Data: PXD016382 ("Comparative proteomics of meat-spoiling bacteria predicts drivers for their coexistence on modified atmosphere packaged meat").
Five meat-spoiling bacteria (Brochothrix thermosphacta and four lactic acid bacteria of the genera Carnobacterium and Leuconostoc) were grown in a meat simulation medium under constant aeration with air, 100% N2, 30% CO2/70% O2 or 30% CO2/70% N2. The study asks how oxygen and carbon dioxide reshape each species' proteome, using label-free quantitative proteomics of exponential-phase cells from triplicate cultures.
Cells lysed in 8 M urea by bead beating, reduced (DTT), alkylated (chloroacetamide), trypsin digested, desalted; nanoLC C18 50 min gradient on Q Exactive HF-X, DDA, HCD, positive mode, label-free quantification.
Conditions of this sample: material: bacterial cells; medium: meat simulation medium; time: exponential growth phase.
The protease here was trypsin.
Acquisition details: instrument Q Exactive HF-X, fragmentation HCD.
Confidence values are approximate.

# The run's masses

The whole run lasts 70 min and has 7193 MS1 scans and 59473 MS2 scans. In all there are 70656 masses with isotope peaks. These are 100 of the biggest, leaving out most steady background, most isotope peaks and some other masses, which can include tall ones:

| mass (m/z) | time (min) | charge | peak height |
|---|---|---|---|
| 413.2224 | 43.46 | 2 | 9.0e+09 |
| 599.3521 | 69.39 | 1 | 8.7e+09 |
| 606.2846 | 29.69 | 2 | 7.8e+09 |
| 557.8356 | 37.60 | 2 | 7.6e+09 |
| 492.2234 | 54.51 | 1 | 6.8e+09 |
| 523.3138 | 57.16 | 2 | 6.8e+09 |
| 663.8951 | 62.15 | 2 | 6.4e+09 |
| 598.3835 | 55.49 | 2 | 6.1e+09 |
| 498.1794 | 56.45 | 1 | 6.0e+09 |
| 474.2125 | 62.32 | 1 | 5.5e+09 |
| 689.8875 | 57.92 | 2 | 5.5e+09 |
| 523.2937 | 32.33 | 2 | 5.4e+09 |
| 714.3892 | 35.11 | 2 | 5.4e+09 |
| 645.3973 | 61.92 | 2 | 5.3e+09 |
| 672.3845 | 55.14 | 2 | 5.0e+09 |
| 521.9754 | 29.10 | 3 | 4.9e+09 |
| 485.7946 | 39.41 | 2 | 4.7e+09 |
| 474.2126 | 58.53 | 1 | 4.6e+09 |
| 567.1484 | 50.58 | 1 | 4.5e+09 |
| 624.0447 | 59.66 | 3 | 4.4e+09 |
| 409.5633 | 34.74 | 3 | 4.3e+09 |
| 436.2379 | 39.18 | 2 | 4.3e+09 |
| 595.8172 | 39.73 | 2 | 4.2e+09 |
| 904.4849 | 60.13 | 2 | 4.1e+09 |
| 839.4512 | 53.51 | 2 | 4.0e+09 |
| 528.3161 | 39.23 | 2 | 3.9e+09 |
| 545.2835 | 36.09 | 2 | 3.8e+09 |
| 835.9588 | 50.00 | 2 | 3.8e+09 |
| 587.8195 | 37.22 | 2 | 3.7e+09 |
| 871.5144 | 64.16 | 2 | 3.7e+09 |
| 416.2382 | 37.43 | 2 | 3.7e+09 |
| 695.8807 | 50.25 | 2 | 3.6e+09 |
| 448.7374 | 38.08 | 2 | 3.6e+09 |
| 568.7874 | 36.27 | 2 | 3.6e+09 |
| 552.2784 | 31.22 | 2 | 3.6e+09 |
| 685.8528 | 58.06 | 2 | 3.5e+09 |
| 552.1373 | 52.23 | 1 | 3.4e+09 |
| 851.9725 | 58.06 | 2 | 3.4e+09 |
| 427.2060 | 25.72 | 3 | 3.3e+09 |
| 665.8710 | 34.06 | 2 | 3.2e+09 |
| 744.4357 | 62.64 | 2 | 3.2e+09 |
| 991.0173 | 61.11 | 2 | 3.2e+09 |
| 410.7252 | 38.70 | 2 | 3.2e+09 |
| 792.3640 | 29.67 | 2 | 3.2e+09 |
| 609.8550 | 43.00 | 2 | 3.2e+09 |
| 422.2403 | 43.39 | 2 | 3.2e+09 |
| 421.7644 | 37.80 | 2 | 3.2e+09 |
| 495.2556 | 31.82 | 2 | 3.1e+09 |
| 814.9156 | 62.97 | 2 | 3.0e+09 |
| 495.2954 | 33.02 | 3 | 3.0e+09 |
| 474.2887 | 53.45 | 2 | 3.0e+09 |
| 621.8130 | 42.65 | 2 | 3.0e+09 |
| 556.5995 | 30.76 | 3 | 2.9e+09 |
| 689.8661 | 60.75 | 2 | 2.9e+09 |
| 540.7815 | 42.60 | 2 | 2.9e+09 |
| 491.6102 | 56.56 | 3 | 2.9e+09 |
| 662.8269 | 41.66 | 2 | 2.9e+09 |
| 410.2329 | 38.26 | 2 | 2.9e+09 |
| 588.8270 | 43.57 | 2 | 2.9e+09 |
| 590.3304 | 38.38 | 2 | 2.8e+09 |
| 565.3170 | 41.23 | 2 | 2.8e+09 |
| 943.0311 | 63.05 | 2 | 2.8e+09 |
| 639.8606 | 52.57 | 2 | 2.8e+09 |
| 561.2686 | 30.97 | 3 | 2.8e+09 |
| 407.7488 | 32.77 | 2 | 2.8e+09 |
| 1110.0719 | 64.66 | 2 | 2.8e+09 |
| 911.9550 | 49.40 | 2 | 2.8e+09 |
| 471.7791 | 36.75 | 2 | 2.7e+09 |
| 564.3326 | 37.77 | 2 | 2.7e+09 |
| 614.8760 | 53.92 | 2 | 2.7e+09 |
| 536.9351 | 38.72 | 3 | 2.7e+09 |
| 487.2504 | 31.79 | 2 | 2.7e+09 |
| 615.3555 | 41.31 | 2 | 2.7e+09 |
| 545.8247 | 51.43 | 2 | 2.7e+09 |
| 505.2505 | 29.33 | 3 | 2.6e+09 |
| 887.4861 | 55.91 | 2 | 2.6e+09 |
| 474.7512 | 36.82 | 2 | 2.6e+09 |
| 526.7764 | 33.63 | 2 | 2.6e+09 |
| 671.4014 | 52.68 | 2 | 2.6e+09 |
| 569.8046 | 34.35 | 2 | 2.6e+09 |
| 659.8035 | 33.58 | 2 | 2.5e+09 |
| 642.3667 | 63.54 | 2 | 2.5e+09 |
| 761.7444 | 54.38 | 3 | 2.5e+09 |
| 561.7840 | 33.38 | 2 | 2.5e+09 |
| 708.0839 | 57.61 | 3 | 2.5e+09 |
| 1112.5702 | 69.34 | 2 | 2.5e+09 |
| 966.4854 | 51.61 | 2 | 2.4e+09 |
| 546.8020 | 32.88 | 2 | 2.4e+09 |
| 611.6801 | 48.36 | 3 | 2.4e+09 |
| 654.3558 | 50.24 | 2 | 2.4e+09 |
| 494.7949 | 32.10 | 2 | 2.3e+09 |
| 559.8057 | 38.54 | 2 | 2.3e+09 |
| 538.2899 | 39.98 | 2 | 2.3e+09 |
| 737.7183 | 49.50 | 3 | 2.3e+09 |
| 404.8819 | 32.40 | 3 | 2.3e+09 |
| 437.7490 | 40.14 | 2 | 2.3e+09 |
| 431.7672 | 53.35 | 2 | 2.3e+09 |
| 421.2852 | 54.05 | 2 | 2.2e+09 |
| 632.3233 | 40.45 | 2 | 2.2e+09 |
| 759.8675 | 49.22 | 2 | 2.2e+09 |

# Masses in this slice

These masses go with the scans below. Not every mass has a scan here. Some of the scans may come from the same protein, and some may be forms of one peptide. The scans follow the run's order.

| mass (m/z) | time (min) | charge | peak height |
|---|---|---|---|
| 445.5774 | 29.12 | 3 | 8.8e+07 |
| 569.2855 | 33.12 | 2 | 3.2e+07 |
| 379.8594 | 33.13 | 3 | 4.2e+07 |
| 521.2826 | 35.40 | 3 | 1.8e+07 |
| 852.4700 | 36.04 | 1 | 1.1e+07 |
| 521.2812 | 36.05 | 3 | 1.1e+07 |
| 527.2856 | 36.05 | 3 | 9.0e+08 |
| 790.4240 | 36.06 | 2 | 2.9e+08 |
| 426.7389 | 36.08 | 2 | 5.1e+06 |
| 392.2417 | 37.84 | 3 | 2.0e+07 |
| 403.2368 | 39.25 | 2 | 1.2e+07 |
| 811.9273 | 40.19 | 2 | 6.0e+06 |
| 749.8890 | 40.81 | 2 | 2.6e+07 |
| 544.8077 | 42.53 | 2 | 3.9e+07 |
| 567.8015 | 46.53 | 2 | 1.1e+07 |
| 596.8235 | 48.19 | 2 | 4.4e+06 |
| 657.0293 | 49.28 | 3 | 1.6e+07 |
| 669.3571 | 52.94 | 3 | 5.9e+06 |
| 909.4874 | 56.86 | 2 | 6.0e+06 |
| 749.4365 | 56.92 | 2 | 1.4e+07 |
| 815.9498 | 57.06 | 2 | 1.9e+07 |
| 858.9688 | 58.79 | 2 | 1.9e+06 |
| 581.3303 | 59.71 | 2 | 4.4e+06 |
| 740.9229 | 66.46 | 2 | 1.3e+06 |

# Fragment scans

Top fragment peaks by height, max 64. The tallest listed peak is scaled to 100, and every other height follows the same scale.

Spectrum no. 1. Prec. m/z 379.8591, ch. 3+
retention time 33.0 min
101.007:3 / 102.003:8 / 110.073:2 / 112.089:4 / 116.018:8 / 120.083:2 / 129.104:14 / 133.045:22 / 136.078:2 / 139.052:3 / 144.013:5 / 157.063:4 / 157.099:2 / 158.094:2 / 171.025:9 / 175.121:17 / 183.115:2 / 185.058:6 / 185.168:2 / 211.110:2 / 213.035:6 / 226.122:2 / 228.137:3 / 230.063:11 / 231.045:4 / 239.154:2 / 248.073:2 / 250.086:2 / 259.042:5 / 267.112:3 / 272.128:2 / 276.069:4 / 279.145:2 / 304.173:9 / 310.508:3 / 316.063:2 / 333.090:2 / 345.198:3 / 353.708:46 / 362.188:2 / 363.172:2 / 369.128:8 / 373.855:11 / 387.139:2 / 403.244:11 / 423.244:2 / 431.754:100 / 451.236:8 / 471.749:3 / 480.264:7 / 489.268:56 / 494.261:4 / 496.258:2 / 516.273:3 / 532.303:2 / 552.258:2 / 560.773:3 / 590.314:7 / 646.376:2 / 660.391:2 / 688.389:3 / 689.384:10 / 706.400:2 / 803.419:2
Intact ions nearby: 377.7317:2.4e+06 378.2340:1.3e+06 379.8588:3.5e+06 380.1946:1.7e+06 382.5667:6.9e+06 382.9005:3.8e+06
Explained peaks: {"imm. R-NH3": 112.089, "imm. F": 120.083, "internal-GV-CO": 129.104, "a1": 133.045, "internal-GV": 157.099, "y1-NH3": 158.094, "y1": 175.121, "y3++": 226.122, "a2": 248.073, "internal-DGV": 272.128, "b2": 276.069, "y4++": 304.173, "b3": 333.090, "y5-NH3++": 345.198, "y5++": 353.708, "precursor-H2O+++": 373.855, "y6++": 403.244, "y7-NH3++": 423.244, "y7++": 431.754, "y3": 451.236, "y8-H2O++": 480.264, "y8++": 489.268, "y4-NH3": 590.314, "y5-NH3": 689.384}
Proposed sequence: C[Carbamidomethyl]DGVVRFER
Confidence: 99%
Close rivals: none

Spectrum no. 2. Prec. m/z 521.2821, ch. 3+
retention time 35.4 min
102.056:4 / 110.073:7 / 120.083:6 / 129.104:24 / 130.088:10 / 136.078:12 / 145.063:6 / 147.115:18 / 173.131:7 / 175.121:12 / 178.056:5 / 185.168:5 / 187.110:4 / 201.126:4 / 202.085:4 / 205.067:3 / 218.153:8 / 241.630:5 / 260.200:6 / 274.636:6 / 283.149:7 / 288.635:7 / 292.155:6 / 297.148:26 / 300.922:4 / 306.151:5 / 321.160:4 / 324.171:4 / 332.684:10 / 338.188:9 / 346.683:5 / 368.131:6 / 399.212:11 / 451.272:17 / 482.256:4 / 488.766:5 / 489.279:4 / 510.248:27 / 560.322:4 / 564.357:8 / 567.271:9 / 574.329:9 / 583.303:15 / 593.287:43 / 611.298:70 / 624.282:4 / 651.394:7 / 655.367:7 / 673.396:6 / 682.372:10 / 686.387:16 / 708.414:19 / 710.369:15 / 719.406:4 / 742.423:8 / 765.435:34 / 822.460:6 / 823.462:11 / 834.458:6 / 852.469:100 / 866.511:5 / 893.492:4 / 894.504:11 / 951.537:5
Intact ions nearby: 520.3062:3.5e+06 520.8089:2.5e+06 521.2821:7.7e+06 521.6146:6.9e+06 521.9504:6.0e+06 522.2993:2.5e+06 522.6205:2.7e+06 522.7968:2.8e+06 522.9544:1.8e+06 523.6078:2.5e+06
Explained peaks: {"imm. Y": 136.078, "internal-SG": 145.063, "internal-TV-CO": 173.131, "y1": 175.121, "internal-VS": 187.110, "internal-TV": 201.126, "internal-SGG": 202.085, "b6-H2O++": 297.148, "b6++": 306.151, "y2-NH3": 321.160, "y2": 338.188, "b7-H2O++": 346.683, "y3": 451.272, "a5": 482.256, "b5": 510.248, "y4": 564.357, "a6": 583.303, "b6-H2O": 593.287, "b6": 611.298, "y5": 651.394, "a7": 682.372, "y6": 708.414, "b7": 710.369, "y7": 765.435, "y8-H2O": 834.458, "y8": 852.469, "y9": 951.537}
Proposed sequence: RAD[Dehydrated]GQTVSGGSILYR
Confidence: 80%
Close rivals: none

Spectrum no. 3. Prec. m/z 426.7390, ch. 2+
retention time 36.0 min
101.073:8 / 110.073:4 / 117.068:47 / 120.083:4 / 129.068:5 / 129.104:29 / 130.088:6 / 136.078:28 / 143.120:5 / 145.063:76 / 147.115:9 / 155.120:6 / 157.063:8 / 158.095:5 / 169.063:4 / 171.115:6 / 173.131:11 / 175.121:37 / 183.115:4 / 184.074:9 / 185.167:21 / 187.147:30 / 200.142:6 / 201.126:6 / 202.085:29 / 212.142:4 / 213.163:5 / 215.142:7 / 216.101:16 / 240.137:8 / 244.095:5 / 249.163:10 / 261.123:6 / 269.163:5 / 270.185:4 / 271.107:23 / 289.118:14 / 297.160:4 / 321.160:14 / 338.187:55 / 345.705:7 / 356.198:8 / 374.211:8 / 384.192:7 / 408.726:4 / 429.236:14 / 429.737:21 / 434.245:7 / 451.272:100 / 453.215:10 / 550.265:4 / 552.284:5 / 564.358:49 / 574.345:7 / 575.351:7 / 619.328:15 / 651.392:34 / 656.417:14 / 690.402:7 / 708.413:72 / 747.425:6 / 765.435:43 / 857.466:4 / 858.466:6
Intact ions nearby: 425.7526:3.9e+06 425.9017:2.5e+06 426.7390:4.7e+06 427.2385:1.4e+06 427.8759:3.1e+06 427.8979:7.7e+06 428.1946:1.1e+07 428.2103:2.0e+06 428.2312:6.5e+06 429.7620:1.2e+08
Explained peaks: {"a2": 117.068, "imm. Y": 136.078, "b2": 145.063, "y1-NH3": 158.095, "internal-SI-CO": 173.131, "y1": 175.121, "internal-SI-H2O": 183.115, "b3-H2O": 184.074, "internal-SI": 201.126, "b3": 202.085, "a4": 261.123, "b4-H2O": 271.107, "b4": 289.118, "y2-NH3": 321.160, "y2": 338.187, "y6-H2O++": 345.705, "b5-H2O": 384.192, "y3-NH3": 434.245, "y3": 451.272, "y4": 564.358, "y5": 651.392, "y6-H2O": 690.402, "y6": 708.413, "y7-H2O": 747.425, "y7": 765.435}
Proposed sequence: SGGSILYR
Confidence: 99%
Close rivals: none

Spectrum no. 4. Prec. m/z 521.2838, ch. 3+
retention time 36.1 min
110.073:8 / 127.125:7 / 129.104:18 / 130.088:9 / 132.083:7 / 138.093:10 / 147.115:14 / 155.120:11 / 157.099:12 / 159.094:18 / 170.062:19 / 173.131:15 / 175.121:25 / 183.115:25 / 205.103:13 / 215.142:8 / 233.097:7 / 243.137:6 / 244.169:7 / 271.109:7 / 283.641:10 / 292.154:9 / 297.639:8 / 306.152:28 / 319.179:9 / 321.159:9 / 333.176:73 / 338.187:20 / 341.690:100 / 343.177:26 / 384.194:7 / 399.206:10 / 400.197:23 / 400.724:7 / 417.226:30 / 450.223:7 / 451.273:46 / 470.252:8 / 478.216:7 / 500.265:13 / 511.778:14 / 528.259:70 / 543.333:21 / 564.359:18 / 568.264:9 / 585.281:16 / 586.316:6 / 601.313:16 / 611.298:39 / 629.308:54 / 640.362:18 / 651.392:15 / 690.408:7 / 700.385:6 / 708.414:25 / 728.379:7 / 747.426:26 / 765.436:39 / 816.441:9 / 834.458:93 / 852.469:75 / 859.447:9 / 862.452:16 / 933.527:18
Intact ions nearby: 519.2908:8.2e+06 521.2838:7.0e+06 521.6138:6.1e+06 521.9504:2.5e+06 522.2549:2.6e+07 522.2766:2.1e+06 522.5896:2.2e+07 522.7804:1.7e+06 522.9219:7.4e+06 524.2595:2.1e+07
Against scan 3, the neutral mass is about 709.37 Da heavier. The two peak together, so the shorter may have broken off the longer in the ion source. Shared peaks include scan 3's y1, y2, y3, y4, y5, y6 and y7.
Explained peaks: {"y1": 175.121, "internal-S[Dehydrated]GGS": 271.109, "b6-H2O++": 306.152, "y2-NH3": 321.159, "y2": 338.187, "b3": 343.177, "b8++": 399.206, "b4": 400.197, "y3": 451.273, "a5": 500.265, "b5": 528.259, "y4": 564.359, "a6": 601.313, "b6-H2O": 611.298, "b6": 629.308, "y5": 651.392, "y6-H2O": 690.408, "a7": 700.385, "y6": 708.414, "b7": 728.379, "y7-H2O": 747.426, "y7": 765.436, "y8-H2O": 816.441, "y8": 834.458, "y9": 933.527}
Proposed sequence: RADGQTVS[Dehydrated]GGSILYR
Confidence: 90%
Close rivals: none

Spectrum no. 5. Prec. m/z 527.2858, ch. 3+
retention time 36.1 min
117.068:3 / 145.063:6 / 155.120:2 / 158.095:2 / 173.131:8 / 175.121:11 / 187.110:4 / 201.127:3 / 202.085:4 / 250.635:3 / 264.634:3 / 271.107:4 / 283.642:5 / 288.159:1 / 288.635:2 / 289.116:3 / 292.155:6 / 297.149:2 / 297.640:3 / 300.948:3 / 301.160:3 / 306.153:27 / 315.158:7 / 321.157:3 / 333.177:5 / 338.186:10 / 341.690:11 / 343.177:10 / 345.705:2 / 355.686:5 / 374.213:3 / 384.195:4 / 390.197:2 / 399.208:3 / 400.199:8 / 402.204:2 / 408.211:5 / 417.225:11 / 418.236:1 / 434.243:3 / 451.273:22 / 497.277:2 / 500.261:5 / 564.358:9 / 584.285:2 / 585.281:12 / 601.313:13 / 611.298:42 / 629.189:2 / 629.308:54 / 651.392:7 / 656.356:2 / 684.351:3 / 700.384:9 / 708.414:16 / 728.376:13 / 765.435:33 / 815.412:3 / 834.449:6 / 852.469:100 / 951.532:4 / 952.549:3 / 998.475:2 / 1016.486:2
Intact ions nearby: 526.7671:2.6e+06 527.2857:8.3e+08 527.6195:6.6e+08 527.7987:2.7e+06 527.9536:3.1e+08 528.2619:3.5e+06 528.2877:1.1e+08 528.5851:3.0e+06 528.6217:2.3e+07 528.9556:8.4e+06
Compared with scan 4, the neutral mass is about 18.01 Da heavier. Shared peaks include that scan's b7, y1, y2, y3, y4, y5, y6 and y7. Moved by the same mass, divided by the ion's charge: scan 4's b8++ to 408.211, y8 to 852.469, y9 to 951.532.
Explained peaks: {"internal-SG-CO": 117.068, "internal-SG": 145.063, "y1-NH3": 158.095, "internal-TV-CO": 173.131, "y1": 175.121, "internal-VS": 187.110, "internal-TV": 201.127, "internal-SGG": 202.085, "b5++": 264.634, "internal-TVS": 288.159, "internal-SGGS": 289.116, "b6-H2O++": 306.153, "b6++": 315.158, "y2-NH3": 321.157, "y2": 338.186, "b3": 343.177, "y6-H2O++": 345.705, "b7-H2O++": 355.686, "y7-H2O++": 374.213, "b8-H2O++": 399.208, "b4": 400.199, "b8++": 408.211, "y3-NH3": 434.243, "y3": 451.273, "y4": 564.358, "a6": 601.313, "b6-H2O": 611.298, "b6": 629.308, "y5": 651.392, "a7": 700.384, "y6": 708.414, "b7": 728.376, "y7": 765.435, "b8": 815.412, "y8": 852.469, "y9": 951.532, "b11-H2O": 998.475, "b11": 1016.486}
Proposed sequence: RADGQTVSGGSILYR
Confidence: 99%
Close rivals: none

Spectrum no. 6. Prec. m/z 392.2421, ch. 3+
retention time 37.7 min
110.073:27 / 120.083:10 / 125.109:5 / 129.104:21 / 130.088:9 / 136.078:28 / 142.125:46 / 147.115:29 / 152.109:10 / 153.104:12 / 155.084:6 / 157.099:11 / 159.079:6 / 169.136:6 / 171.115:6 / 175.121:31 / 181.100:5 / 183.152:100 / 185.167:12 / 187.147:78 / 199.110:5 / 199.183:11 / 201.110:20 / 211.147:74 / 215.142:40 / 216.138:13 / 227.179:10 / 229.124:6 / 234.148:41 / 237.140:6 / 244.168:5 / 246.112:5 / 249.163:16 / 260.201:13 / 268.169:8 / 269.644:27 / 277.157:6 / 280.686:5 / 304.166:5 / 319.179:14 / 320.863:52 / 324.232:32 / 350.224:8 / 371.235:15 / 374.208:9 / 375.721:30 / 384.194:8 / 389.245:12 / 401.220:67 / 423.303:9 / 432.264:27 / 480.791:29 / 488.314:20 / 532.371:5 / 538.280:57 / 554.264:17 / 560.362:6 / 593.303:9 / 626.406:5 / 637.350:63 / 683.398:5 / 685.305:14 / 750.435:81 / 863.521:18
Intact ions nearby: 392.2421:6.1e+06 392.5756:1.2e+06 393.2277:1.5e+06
Explained peaks: {"imm. H": 110.073, "internal-TP-CO": 171.115, "y1": 175.121, "internal-TP-H2O": 181.100, "internal-PI-CO": 183.152, "a2": 187.147, "internal-TP": 199.110, "internal-II-CO": 199.183, "internal-PI": 211.147, "b2": 215.142, "internal-II": 227.179, "internal-VH": 237.140, "y4++": 269.644, "y2": 304.166, "y5++": 319.179, "y8+++": 320.863, "internal-PII": 324.232, "internal-IVH": 350.224, "y6++": 375.721, "y3-NH3": 384.194, "y3": 401.220, "internal-PIIV": 423.303, "y7++": 432.264, "y8++": 480.791, "y4": 538.280, "internal-PIIVH": 560.362, "y5": 637.350, "y6": 750.435, "y7": 863.521}
Proposed sequence: ITPIIVHPER
Confidence: 99%
Close rivals: none

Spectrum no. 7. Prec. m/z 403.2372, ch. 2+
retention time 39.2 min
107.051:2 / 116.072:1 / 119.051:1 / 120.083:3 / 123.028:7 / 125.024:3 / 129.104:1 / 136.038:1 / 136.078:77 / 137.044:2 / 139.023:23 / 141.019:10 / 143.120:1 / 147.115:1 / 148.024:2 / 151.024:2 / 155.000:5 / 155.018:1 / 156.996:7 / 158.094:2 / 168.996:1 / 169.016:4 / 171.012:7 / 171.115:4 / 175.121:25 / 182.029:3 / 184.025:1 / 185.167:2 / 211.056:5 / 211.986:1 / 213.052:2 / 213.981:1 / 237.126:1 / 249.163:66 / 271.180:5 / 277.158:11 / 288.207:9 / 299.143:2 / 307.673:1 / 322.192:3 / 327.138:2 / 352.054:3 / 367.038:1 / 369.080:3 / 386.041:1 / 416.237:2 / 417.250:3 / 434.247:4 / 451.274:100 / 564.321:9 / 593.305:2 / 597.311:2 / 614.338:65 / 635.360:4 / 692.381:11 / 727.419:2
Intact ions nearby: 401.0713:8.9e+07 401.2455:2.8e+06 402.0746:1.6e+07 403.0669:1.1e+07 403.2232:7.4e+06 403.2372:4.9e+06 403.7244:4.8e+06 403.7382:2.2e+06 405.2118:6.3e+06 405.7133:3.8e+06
Explained peaks: {"imm. F": 120.083, "a2": 143.120, "y1-NH3": 158.094, "b2": 171.115, "y1": 175.121, "y3": 417.250, "y4": 564.321, "y5": 635.360, "y6": 692.381}
Proposed sequence: LGAFIER
Confidence: 85%
Close rivals: LGAFEIR, 5%

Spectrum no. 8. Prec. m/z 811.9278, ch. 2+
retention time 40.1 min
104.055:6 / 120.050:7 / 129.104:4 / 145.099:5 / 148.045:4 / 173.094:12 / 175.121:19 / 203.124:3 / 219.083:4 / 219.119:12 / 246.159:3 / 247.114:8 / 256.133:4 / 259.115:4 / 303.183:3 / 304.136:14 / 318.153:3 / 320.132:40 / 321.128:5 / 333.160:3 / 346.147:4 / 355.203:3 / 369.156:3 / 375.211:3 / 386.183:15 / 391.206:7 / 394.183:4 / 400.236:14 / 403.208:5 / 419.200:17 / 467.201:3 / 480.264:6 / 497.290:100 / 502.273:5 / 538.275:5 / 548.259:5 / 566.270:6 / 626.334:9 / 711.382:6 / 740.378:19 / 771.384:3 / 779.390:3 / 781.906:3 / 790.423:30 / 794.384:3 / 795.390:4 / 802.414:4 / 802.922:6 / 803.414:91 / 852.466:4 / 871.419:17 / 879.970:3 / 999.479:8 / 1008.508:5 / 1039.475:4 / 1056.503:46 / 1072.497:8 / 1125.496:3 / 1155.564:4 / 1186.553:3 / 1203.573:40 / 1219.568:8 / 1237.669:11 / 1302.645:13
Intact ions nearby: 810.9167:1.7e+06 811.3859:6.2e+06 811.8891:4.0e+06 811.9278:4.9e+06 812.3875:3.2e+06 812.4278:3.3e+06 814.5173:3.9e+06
Explained peaks: -
Proposed sequence: none found

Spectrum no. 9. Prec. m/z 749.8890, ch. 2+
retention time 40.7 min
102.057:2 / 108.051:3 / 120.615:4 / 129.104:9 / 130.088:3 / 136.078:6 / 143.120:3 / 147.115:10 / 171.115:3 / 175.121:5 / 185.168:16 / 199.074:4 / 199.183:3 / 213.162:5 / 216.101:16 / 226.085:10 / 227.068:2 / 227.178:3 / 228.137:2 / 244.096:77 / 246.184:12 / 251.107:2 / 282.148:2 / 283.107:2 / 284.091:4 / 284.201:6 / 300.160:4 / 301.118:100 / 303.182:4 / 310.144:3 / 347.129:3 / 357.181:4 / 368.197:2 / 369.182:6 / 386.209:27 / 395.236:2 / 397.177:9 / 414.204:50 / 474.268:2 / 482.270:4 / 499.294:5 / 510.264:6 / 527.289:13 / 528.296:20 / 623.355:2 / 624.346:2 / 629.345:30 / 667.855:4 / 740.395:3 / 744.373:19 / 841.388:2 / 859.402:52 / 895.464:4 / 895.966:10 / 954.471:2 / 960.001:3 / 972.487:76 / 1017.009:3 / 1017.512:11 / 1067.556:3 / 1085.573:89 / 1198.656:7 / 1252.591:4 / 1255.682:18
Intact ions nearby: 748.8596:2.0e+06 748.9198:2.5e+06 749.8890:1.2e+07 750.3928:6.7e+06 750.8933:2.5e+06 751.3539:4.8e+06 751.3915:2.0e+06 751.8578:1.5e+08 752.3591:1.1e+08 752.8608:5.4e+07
Explained peaks: {"imm. E": 102.057, "internal-GI-CO": 143.120, "internal-GI": 171.115, "y1": 175.121, "internal-II-CO": 199.183, "a2": 216.101, "b2-H2O": 226.085, "b2-NH3": 227.068, "internal-II": 227.178, "b2": 244.096, "internal-EGI-H2O": 282.148, "b3-H2O": 283.107, "b3-NH3": 284.091, "internal-GII": 284.201, "internal-EGI": 300.160, "b3": 301.118, "y3": 303.182, "a4": 386.209, "b4-NH3": 397.177, "b4": 414.204, "a5": 499.294, "b5-NH3": 510.264, "b5": 527.289, "y5": 528.296, "y6": 629.345, "y7": 744.373, "y8-H2O": 841.388, "y8": 859.402, "y9-H2O": 954.471, "y9": 972.487, "y10-H2O": 1067.556, "y10": 1085.573, "y11": 1198.656, "y12": 1255.682}
Proposed sequence: NEGIIIDDTPQGAR
Confidence: 99%
Close rivals: none

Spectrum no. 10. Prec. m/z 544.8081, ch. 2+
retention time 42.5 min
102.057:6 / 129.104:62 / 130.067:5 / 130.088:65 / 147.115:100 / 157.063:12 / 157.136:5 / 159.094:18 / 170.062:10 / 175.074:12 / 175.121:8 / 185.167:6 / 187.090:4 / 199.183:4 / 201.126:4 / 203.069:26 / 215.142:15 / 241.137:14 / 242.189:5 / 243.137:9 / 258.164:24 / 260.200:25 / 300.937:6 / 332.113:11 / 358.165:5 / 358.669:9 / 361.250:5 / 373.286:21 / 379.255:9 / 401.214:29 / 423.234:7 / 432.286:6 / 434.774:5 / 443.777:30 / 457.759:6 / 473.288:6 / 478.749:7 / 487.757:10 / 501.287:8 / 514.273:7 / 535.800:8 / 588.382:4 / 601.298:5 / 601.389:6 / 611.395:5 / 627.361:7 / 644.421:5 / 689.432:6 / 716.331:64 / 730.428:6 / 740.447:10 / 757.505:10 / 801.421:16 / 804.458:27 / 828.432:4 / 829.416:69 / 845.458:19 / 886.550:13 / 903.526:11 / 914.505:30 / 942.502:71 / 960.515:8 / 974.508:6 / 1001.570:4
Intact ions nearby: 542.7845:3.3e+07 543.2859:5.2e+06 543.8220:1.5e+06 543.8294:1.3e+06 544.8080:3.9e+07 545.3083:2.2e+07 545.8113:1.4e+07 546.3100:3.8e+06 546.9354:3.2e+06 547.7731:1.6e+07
Explained peaks: {"imm. E": 102.057, "y1-H2O": 129.104, "y1-NH3": 130.088, "y1": 147.115, "a2": 175.074, "b2": 203.069, "internal-EI-CO": 215.142, "y2-H2O": 242.189, "internal-EI": 243.137, "y2": 260.200, "b3": 332.113, "internal-DEI": 358.165, "b6++": 358.669, "y3": 373.286, "y6++": 379.255, "y7-H2O++": 434.774, "y7++": 443.777, "y8++": 501.287, "precursor-H2O++": 535.800, "b5": 601.298, "y5": 644.421, "b6": 716.331, "y6": 757.505, "a7": 801.421, "b7": 829.416, "y7": 886.550, "a8": 914.505, "b8": 942.502, "y8": 1001.570}
Proposed sequence: SDEIRDLLK
Confidence: 99%
Close rivals: none
Probably co-isolated: WVDTGVATLK [z=2] - y3 361.250, y4 432.286, y6 588.382, y7 689.432, y8 804.458, y9 903.526

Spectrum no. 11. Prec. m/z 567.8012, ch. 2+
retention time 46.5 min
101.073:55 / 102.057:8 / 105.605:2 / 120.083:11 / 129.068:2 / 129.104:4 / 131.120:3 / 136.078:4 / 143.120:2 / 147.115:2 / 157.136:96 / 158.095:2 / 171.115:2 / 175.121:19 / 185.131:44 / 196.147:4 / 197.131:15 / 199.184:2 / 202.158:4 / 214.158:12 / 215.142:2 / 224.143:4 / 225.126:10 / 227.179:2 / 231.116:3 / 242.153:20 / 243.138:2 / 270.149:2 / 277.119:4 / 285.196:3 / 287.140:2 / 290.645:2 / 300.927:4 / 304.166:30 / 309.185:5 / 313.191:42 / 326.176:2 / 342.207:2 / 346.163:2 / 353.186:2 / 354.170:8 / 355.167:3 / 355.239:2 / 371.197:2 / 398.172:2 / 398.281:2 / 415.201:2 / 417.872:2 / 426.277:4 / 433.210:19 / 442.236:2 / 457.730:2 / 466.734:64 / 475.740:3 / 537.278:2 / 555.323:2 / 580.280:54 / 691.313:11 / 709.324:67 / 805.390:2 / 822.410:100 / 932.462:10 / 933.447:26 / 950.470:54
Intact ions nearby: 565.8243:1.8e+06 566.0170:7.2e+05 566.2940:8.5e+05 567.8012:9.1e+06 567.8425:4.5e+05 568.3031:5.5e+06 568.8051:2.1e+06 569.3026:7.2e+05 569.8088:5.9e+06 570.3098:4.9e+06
Explained peaks: {"imm. Q": 101.073, "imm. E": 102.057, "imm. F": 120.083, "a2": 157.136, "y1-NH3": 158.095, "y1": 175.121, "b2": 185.131, "internal-LQ-CO": 214.158, "internal-LE-CO": 215.142, "internal-LE-H2O": 225.126, "internal-LQ": 242.153, "internal-LE": 243.138, "a3": 285.196, "y2-NH3": 287.140, "y4++": 290.645, "y2": 304.166, "b3": 313.191, "y5-H2O++": 346.163, "internal-QLE-H2O": 353.186, "y5++": 355.167, "internal-LQL": 355.239, "internal-QLE": 371.197, "a4": 398.281, "y3-H2O": 415.201, "b4": 426.277, "y3": 433.210, "y7-H2O++": 466.734, "y7++": 475.740, "b5": 555.323, "y4": 580.280, "y5-H2O": 691.313, "y5": 709.324, "y6-NH3": 805.390, "y6": 822.410, "y7-H2O": 932.462, "y7-NH3": 933.447, "y7": 950.470}
Proposed sequence: ALQLEFEER
Confidence: 99%
Close rivals: none

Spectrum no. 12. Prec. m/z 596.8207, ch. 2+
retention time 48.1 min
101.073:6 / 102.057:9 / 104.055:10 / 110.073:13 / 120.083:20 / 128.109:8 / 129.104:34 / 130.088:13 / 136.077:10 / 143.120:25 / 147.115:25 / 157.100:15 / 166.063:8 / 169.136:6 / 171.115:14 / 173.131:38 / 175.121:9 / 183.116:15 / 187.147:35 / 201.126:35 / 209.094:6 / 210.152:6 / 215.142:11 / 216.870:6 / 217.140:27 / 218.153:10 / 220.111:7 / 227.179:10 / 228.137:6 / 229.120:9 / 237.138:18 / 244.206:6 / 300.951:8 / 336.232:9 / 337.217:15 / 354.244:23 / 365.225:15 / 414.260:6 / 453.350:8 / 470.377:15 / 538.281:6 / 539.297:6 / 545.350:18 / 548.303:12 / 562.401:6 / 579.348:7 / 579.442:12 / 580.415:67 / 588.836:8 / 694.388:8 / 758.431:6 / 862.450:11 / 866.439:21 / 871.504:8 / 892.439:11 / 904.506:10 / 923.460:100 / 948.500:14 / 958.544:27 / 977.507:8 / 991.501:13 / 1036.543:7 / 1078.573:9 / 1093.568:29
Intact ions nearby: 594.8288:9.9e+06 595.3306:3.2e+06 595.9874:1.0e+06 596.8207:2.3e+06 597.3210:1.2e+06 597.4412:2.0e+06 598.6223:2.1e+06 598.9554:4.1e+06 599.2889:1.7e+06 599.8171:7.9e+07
Explained peaks: {"imm. F": 120.083, "a2": 129.104, "y1-NH3": 130.088, "y1": 147.115, "b2": 157.100, "y2-NH3": 201.126, "y2": 218.153, "internal-GIG": 228.137, "y3": 365.225, "y11-H2O++": 538.281, "y6": 694.388, "y8": 866.439, "y9": 923.460, "y10": 1036.543, "y11": 1093.568}
Proposed sequence: VGIGGDDTLFAK
Confidence: 99%
Close rivals: none

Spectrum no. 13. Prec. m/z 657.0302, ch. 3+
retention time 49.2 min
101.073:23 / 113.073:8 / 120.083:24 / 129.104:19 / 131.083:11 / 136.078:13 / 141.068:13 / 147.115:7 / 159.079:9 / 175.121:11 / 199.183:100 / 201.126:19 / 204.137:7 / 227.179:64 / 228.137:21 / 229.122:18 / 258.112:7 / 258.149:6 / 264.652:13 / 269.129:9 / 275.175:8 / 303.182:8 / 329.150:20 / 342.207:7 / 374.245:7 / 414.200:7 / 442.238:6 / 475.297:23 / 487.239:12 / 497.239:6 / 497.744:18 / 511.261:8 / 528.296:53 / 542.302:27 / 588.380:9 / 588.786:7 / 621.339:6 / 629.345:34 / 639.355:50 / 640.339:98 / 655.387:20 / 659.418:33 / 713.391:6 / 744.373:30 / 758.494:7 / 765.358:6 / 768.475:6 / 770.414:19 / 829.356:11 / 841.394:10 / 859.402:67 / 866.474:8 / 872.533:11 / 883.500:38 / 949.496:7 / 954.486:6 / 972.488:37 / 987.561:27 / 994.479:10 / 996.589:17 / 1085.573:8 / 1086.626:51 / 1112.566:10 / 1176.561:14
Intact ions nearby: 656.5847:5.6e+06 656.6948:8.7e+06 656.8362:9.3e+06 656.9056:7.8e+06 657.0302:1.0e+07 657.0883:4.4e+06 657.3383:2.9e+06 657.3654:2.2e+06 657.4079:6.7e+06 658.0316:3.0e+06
Explained peaks: {"imm. Q": 101.073, "y1": 175.121, "a2": 201.126, "b2": 229.122, "y5++": 264.652, "y3": 303.182, "b3": 342.207, "y5": 528.296, "y6": 629.345, "b6": 713.391, "y7": 744.373, "b7": 770.414, "y8-H2O": 841.394, "y8": 859.402, "b8-NH3": 866.474, "b8": 883.500, "y9": 972.488, "b9": 996.589, "y10": 1085.573}
Proposed sequence: DLLKNEGIIIDDTPQGAR isolated at M+1
Confidence: 99%
Close rivals: none

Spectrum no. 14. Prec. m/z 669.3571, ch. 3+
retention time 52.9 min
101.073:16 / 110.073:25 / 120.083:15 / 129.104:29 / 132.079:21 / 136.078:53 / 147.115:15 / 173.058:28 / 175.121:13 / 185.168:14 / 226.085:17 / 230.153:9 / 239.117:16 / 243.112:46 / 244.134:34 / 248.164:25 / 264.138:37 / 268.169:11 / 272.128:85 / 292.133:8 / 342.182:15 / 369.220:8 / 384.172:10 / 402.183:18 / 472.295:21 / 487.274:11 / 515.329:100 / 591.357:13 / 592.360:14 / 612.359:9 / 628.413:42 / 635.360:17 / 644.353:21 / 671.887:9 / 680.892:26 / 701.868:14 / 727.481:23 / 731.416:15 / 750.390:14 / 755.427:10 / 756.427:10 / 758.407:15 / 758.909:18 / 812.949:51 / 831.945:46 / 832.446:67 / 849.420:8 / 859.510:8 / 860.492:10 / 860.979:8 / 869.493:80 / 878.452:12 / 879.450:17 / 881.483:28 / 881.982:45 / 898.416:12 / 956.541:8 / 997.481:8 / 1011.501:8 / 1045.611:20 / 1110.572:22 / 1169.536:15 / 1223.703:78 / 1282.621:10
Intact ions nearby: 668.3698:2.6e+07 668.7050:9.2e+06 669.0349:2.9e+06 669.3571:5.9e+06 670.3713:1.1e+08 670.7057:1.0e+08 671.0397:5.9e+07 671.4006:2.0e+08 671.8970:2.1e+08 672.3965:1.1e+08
Explained peaks: {"imm. Q": 101.073, "imm. F": 120.083, "y1": 175.121, "b2-NH3": 226.085, "b2": 243.112, "b3": 342.182, "y5": 635.360, "y11++": 644.353, "y12++": 701.868, "y13++": 758.407, "y13++ iso1": 758.909, "y14++": 831.945, "y14++ iso1": 832.446, "y15++": 881.483, "y15++ iso1": 881.982}
Proposed sequence: NQVFIDNPDRLGAFIER isolated at M+2
Confidence: 90%
Close rivals: none

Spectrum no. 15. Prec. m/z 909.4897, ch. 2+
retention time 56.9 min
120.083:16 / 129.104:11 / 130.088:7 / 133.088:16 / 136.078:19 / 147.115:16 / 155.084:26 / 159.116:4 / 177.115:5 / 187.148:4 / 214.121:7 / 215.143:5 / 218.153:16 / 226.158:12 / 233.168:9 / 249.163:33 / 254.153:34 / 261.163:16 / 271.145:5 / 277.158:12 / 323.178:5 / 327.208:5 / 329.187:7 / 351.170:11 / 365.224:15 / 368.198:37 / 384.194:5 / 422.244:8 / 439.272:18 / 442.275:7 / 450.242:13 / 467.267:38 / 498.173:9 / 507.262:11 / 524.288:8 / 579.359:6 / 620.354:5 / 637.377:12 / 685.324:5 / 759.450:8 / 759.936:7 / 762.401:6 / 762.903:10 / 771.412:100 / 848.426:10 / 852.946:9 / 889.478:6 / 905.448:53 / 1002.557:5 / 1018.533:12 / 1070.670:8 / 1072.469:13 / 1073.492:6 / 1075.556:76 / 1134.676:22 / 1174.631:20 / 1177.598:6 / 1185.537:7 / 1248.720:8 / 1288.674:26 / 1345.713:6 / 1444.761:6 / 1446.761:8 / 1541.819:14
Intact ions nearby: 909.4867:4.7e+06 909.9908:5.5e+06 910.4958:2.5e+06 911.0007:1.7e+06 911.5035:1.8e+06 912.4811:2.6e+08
Explained peaks: {"imm. F": 120.083, "y1-H2O": 129.104, "y1-NH3": 130.088, "imm. Y": 136.078, "y1": 147.115, "internal-PG": 155.084, "internal-TL-CO": 187.148, "internal-VN": 214.121, "internal-TL": 215.143, "y2": 218.153, "internal-LF-CO": 233.168, "a2": 249.163, "internal-PGV": 254.153, "internal-LF": 261.163, "internal-GVN": 271.145, "b2": 277.158, "internal-VGIG": 327.208, "y3": 365.224, "internal-PGVN": 368.198, "internal-PGVNV": 467.267, "internal-PGVNVG": 524.288, "y5": 579.359, "y16-H2O++": 762.401, "y16-NH3++": 762.903, "y16++": 771.412, "y8": 848.426, "y17++": 852.946, "y9": 905.448, "y10": 1018.533, "y11": 1075.556, "y12": 1174.631, "y13": 1288.674, "y15": 1444.761, "y16": 1541.819}
Proposed sequence: IYPGVNVGIGGD[Dehydrated]DTLFAK
Confidence: 45%
Close rivals: IYPGVNVGIGGDD[Dehydrated]TLFAK, 45%

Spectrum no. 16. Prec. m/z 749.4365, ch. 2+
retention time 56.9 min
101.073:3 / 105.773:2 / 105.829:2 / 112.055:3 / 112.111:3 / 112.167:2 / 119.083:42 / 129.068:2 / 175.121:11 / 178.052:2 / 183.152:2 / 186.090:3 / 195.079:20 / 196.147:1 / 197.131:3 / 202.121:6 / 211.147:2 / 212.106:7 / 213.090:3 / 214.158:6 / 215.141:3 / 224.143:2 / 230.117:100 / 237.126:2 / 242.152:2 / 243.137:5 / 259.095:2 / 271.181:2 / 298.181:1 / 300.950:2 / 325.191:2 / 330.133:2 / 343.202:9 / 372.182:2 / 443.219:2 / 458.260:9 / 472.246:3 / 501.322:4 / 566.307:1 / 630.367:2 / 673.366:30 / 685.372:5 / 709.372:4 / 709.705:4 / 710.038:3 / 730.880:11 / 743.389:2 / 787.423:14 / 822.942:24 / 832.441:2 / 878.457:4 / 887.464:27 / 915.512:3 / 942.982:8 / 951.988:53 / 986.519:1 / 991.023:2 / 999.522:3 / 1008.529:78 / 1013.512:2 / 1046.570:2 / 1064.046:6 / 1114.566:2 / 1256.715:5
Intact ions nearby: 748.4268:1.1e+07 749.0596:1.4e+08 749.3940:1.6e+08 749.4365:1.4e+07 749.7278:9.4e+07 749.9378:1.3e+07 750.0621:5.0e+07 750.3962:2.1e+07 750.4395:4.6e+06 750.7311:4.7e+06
Explained peaks: {"a1": 101.073, "y1": 175.121, "a2": 214.158, "b2-H2O": 224.143, "b2": 242.152, "y6": 685.372, "y7": 832.441, "y9": 1046.570, "y11": 1256.715}
Proposed sequence: QIPLTLFPGQEVR
Confidence: 90%
Close rivals: none
Probably co-isolated: TQIEEALDTLTDREENVLR [z=3] - b2 230.117, b3 343.202, b4 472.246, y4 501.322, y5 630.367, y7 915.512

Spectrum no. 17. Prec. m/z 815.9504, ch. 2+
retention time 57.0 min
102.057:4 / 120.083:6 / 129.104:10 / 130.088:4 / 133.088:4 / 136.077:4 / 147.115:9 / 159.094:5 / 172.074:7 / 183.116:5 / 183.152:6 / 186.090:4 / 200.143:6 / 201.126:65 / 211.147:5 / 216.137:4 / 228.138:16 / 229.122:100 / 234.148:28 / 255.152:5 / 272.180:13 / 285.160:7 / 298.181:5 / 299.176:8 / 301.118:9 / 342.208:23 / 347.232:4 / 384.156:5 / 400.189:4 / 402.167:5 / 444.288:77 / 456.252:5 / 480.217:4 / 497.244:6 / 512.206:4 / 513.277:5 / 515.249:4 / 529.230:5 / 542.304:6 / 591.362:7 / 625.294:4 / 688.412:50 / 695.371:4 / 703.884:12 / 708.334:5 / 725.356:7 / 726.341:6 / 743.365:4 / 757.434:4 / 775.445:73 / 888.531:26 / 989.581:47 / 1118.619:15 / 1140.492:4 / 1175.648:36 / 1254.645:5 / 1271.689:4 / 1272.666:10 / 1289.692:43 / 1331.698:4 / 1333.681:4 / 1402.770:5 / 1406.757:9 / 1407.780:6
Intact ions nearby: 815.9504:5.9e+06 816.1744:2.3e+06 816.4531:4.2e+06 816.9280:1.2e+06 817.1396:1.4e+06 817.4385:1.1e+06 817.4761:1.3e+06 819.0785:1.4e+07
Explained peaks: {"imm. E": 102.057, "imm. F": 120.083, "y1-H2O": 129.104, "y1-NH3": 130.088, "y1": 147.115, "internal-NG": 172.074, "internal-PI-CO": 183.152, "internal-IN-CO": 200.143, "a2": 201.126, "internal-PI": 211.147, "y2-H2O": 216.137, "internal-IN": 228.138, "b2": 229.122, "y2": 234.148, "internal-ING": 285.160, "internal-ISP": 298.181, "internal-NGE": 301.118, "b3": 342.208, "y3": 347.232, "internal-NGET": 402.167, "y4": 444.288, "b4": 456.252, "b5": 513.277, "internal-PFPIS": 542.304, "y5": 591.362, "b6-NH3": 625.294, "y6": 688.412, "b7-H2O": 725.356, "b7-NH3": 726.341, "b7": 743.365, "y7-H2O": 757.434, "y7": 775.445, "y8": 888.531, "y9": 989.581, "y10": 1118.619, "y11": 1175.648, "y12-H2O": 1271.689, "y12-NH3": 1272.666, "y12": 1289.692, "y13": 1402.770}
Proposed sequence: DLINGETISPFPISK
Confidence: 99%
Close rivals: none

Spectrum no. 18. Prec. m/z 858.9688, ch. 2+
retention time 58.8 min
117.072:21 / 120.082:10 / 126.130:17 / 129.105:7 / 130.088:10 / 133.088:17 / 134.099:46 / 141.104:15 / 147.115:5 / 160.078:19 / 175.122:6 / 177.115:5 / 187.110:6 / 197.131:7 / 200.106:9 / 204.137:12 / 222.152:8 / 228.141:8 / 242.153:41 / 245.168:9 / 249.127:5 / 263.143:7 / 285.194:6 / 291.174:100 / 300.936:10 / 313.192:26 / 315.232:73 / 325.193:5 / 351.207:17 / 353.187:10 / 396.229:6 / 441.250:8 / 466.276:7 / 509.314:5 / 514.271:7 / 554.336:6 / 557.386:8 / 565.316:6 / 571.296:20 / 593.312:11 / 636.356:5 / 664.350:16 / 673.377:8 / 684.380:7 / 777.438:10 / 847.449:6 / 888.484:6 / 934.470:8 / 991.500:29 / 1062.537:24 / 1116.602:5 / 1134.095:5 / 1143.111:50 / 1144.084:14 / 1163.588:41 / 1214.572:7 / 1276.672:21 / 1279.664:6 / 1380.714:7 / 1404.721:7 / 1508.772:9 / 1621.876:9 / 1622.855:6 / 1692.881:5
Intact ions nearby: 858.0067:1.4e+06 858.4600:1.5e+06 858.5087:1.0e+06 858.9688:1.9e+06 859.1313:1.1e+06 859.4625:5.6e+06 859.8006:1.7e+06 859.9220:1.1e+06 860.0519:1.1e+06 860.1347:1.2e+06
Explained peaks: {"imm. F": 120.082, "y1-H2O": 129.105, "y1-NH3": 130.088, "y1": 147.115, "y2-NH3": 187.110, "y2": 204.137, "b3": 242.153, "a4": 285.194, "b4": 313.192, "y3": 351.207, "b5": 441.250, "y4": 514.271, "b6": 554.336, "y5": 571.296, "y6": 684.380, "y7": 847.449, "y8": 934.470, "y9": 991.500, "y10": 1062.537, "y11": 1163.588, "y12": 1276.672, "y13": 1404.721}
Proposed sequence: GALAQLTAGSYLGYFGK
Confidence: 90%
Close rivals: none

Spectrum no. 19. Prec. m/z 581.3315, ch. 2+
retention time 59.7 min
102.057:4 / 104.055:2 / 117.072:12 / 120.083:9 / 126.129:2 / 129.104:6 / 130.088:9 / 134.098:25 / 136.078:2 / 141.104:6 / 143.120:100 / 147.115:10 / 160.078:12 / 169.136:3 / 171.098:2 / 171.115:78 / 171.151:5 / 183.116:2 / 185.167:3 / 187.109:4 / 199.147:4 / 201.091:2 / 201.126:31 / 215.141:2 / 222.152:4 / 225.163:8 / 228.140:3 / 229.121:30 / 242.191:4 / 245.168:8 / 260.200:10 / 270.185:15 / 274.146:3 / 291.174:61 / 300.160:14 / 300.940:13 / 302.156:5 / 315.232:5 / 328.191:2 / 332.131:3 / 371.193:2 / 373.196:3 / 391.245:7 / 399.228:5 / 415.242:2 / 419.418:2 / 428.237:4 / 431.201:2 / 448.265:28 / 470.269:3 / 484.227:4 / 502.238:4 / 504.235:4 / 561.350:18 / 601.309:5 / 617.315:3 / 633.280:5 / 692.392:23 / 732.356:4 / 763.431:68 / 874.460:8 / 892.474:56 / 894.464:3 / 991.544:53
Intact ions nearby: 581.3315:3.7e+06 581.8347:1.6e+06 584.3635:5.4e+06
Explained peaks: {"imm. E": 102.057, "imm. M": 104.055, "y1-H2O": 129.104, "y1-NH3": 130.088, "a2": 143.120, "y1": 147.115, "b2": 171.115, "internal-VV-CO": 171.151, "internal-VV": 199.147, "internal-EA": 201.091, "internal-VE-CO": 201.126, "internal-VE": 229.121, "a3": 242.191, "y2": 260.200, "b3": 270.185, "internal-VEA": 300.160, "internal-MLG": 302.156, "internal-VVE": 328.191, "internal-EAM": 332.131, "internal-AMLG": 373.196, "y3": 391.245, "b4": 399.228, "internal-LGML": 415.242, "internal-VEAM": 431.201, "y4": 448.265, "b5": 470.269, "y5": 561.350, "b6": 601.309, "y6": 692.392, "y7": 763.431, "y8-H2O": 874.460, "y8": 892.474, "y9": 991.544}
Proposed sequence: AVVEAMLGMLK
Confidence: 99%
Close rivals: none

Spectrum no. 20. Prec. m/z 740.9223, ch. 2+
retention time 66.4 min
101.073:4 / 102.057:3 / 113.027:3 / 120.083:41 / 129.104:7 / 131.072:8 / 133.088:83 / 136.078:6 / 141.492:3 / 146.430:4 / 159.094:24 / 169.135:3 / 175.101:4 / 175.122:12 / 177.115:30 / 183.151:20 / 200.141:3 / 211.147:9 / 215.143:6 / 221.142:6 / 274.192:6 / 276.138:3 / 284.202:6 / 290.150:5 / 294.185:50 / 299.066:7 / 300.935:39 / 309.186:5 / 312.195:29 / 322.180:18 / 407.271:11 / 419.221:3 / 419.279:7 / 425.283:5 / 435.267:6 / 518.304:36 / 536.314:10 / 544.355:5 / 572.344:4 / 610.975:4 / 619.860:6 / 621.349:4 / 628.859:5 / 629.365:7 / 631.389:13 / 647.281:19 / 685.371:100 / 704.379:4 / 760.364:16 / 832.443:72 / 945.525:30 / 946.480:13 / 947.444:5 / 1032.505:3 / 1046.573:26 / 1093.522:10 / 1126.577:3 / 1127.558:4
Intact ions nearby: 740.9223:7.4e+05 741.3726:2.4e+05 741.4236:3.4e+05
Relative to scan 16, this peptide measures about 17.03 Da lighter. Recurring here: that scan's y1, y6, y7 and y9.
Explained peaks: {"imm. Q": 101.073, "imm. E": 102.057, "imm. F": 120.083, "y1": 175.122, "internal-IP-CO": 183.151, "internal-IP": 211.147, "internal-LT": 215.143, "y2": 274.192, "a3": 294.185, "internal-PLT": 312.195, "b3": 322.180, "a4": 407.271, "internal-IPLT": 425.283, "b4": 435.267, "b5-H2O": 518.304, "b5": 536.314, "y11-H2O++": 619.860, "y11++": 628.859, "y11++ iso1": 629.365, "b6-H2O": 631.389, "y6": 685.371, "y7": 832.443, "y8": 945.525, "y9": 1046.573}
Proposed sequence: [Gln->pyro-Glu]-QIPLTLFPGQEVR
Confidence: 99%
Close rivals: none

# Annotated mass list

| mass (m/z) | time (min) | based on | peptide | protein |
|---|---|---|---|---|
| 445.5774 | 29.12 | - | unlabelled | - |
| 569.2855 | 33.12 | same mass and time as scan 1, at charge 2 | C[Carbamidomethyl]DGVVRFER | rpmA |
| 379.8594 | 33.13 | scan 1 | C[Carbamidomethyl]DGVVRFER | rpmA |
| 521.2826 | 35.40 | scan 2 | RAD[Dehydrated]GQTVSGGSILYR (uncertain) | rpmA, if the peptide is right |
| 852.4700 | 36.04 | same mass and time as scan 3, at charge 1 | SGGSILYR | rpmA |
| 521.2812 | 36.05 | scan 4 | RADGQTVS[Dehydrated]GGSILYR | rpmA |
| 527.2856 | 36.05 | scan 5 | RADGQTVSGGSILYR | rpmA |
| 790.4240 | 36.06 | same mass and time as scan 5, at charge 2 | RADGQTVSGGSILYR | rpmA |
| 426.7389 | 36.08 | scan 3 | SGGSILYR | rpmA |
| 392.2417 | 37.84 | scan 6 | ITPIIVHPER | Tyrosine-protein phosphatase (A0A7Z8D1G4) |
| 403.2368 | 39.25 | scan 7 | LGAFIER | Tyrosine-protein phosphatase (A0A7Z8D1G4) |
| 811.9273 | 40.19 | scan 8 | unlabelled | - |
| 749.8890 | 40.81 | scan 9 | NEGIIIDDTPQGAR | cysS |
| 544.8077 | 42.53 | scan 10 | SDEIRDLLK | cysS |
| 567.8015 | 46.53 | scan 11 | ALQLEFEER | Tyrosine-protein phosphatase (A0A7Z8D1G4) |
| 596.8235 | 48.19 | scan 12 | VGIGGDDTLFAK | rpmA |
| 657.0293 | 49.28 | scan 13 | DLLKNEGIIIDDTPQGAR isolated at M+1 | cysS |
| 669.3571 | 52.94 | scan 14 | NQVFIDNPDRLGAFIER isolated at M+2 | Tyrosine-protein phosphatase (A0A7Z8D1G4) |
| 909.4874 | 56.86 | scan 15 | IYPGVNVGIGGD[Dehydrated]DTLFAK (site uncertain) | rpmA |
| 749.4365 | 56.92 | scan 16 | QIPLTLFPGQEVR | Tyrosine-protein phosphatase (A0A7Z8D1G4) |
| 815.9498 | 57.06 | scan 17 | DLINGETISPFPISK | Tyrosine-protein phosphatase (A0A7Z8D1G4) |
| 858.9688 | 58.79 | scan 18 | GALAQLTAGSYLGYFGK | Tyrosine-protein phosphatase (A0A7Z8D1G4) |
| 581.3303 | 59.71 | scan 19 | AVVEAMLGMLK | cysS |
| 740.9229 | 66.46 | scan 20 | [Gln->pyro-Glu]-QIPLTLFPGQEVR | Tyrosine-protein phosphatase (A0A7Z8D1G4) |

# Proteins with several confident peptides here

- Scans 1, 3, 4, 5, 12 and 15: 5 peptides of Large ribosomal subunit protein bL27 (rpmA, A0A2R8A123). These scans cover residues 33-47 and 53-79 of its 95 residues. Scan 2 may belong here too.
- Scans 6, 7, 11, 14, 16, 17, 18 and 20: 7 peptides of Tyrosine-protein phosphatase (CKN69_01925, A0A7Z8D1G4). These scans cover residues 61-82, 131-174 and 231-245 of its 255 residues.
- Scans 9, 10, 13 and 19: 4 peptides of Cysteine--tRNA ligase (cysS, A0A2R7ZQV7). These scans cover residues 395-405 and 445-467 of its 471 residues.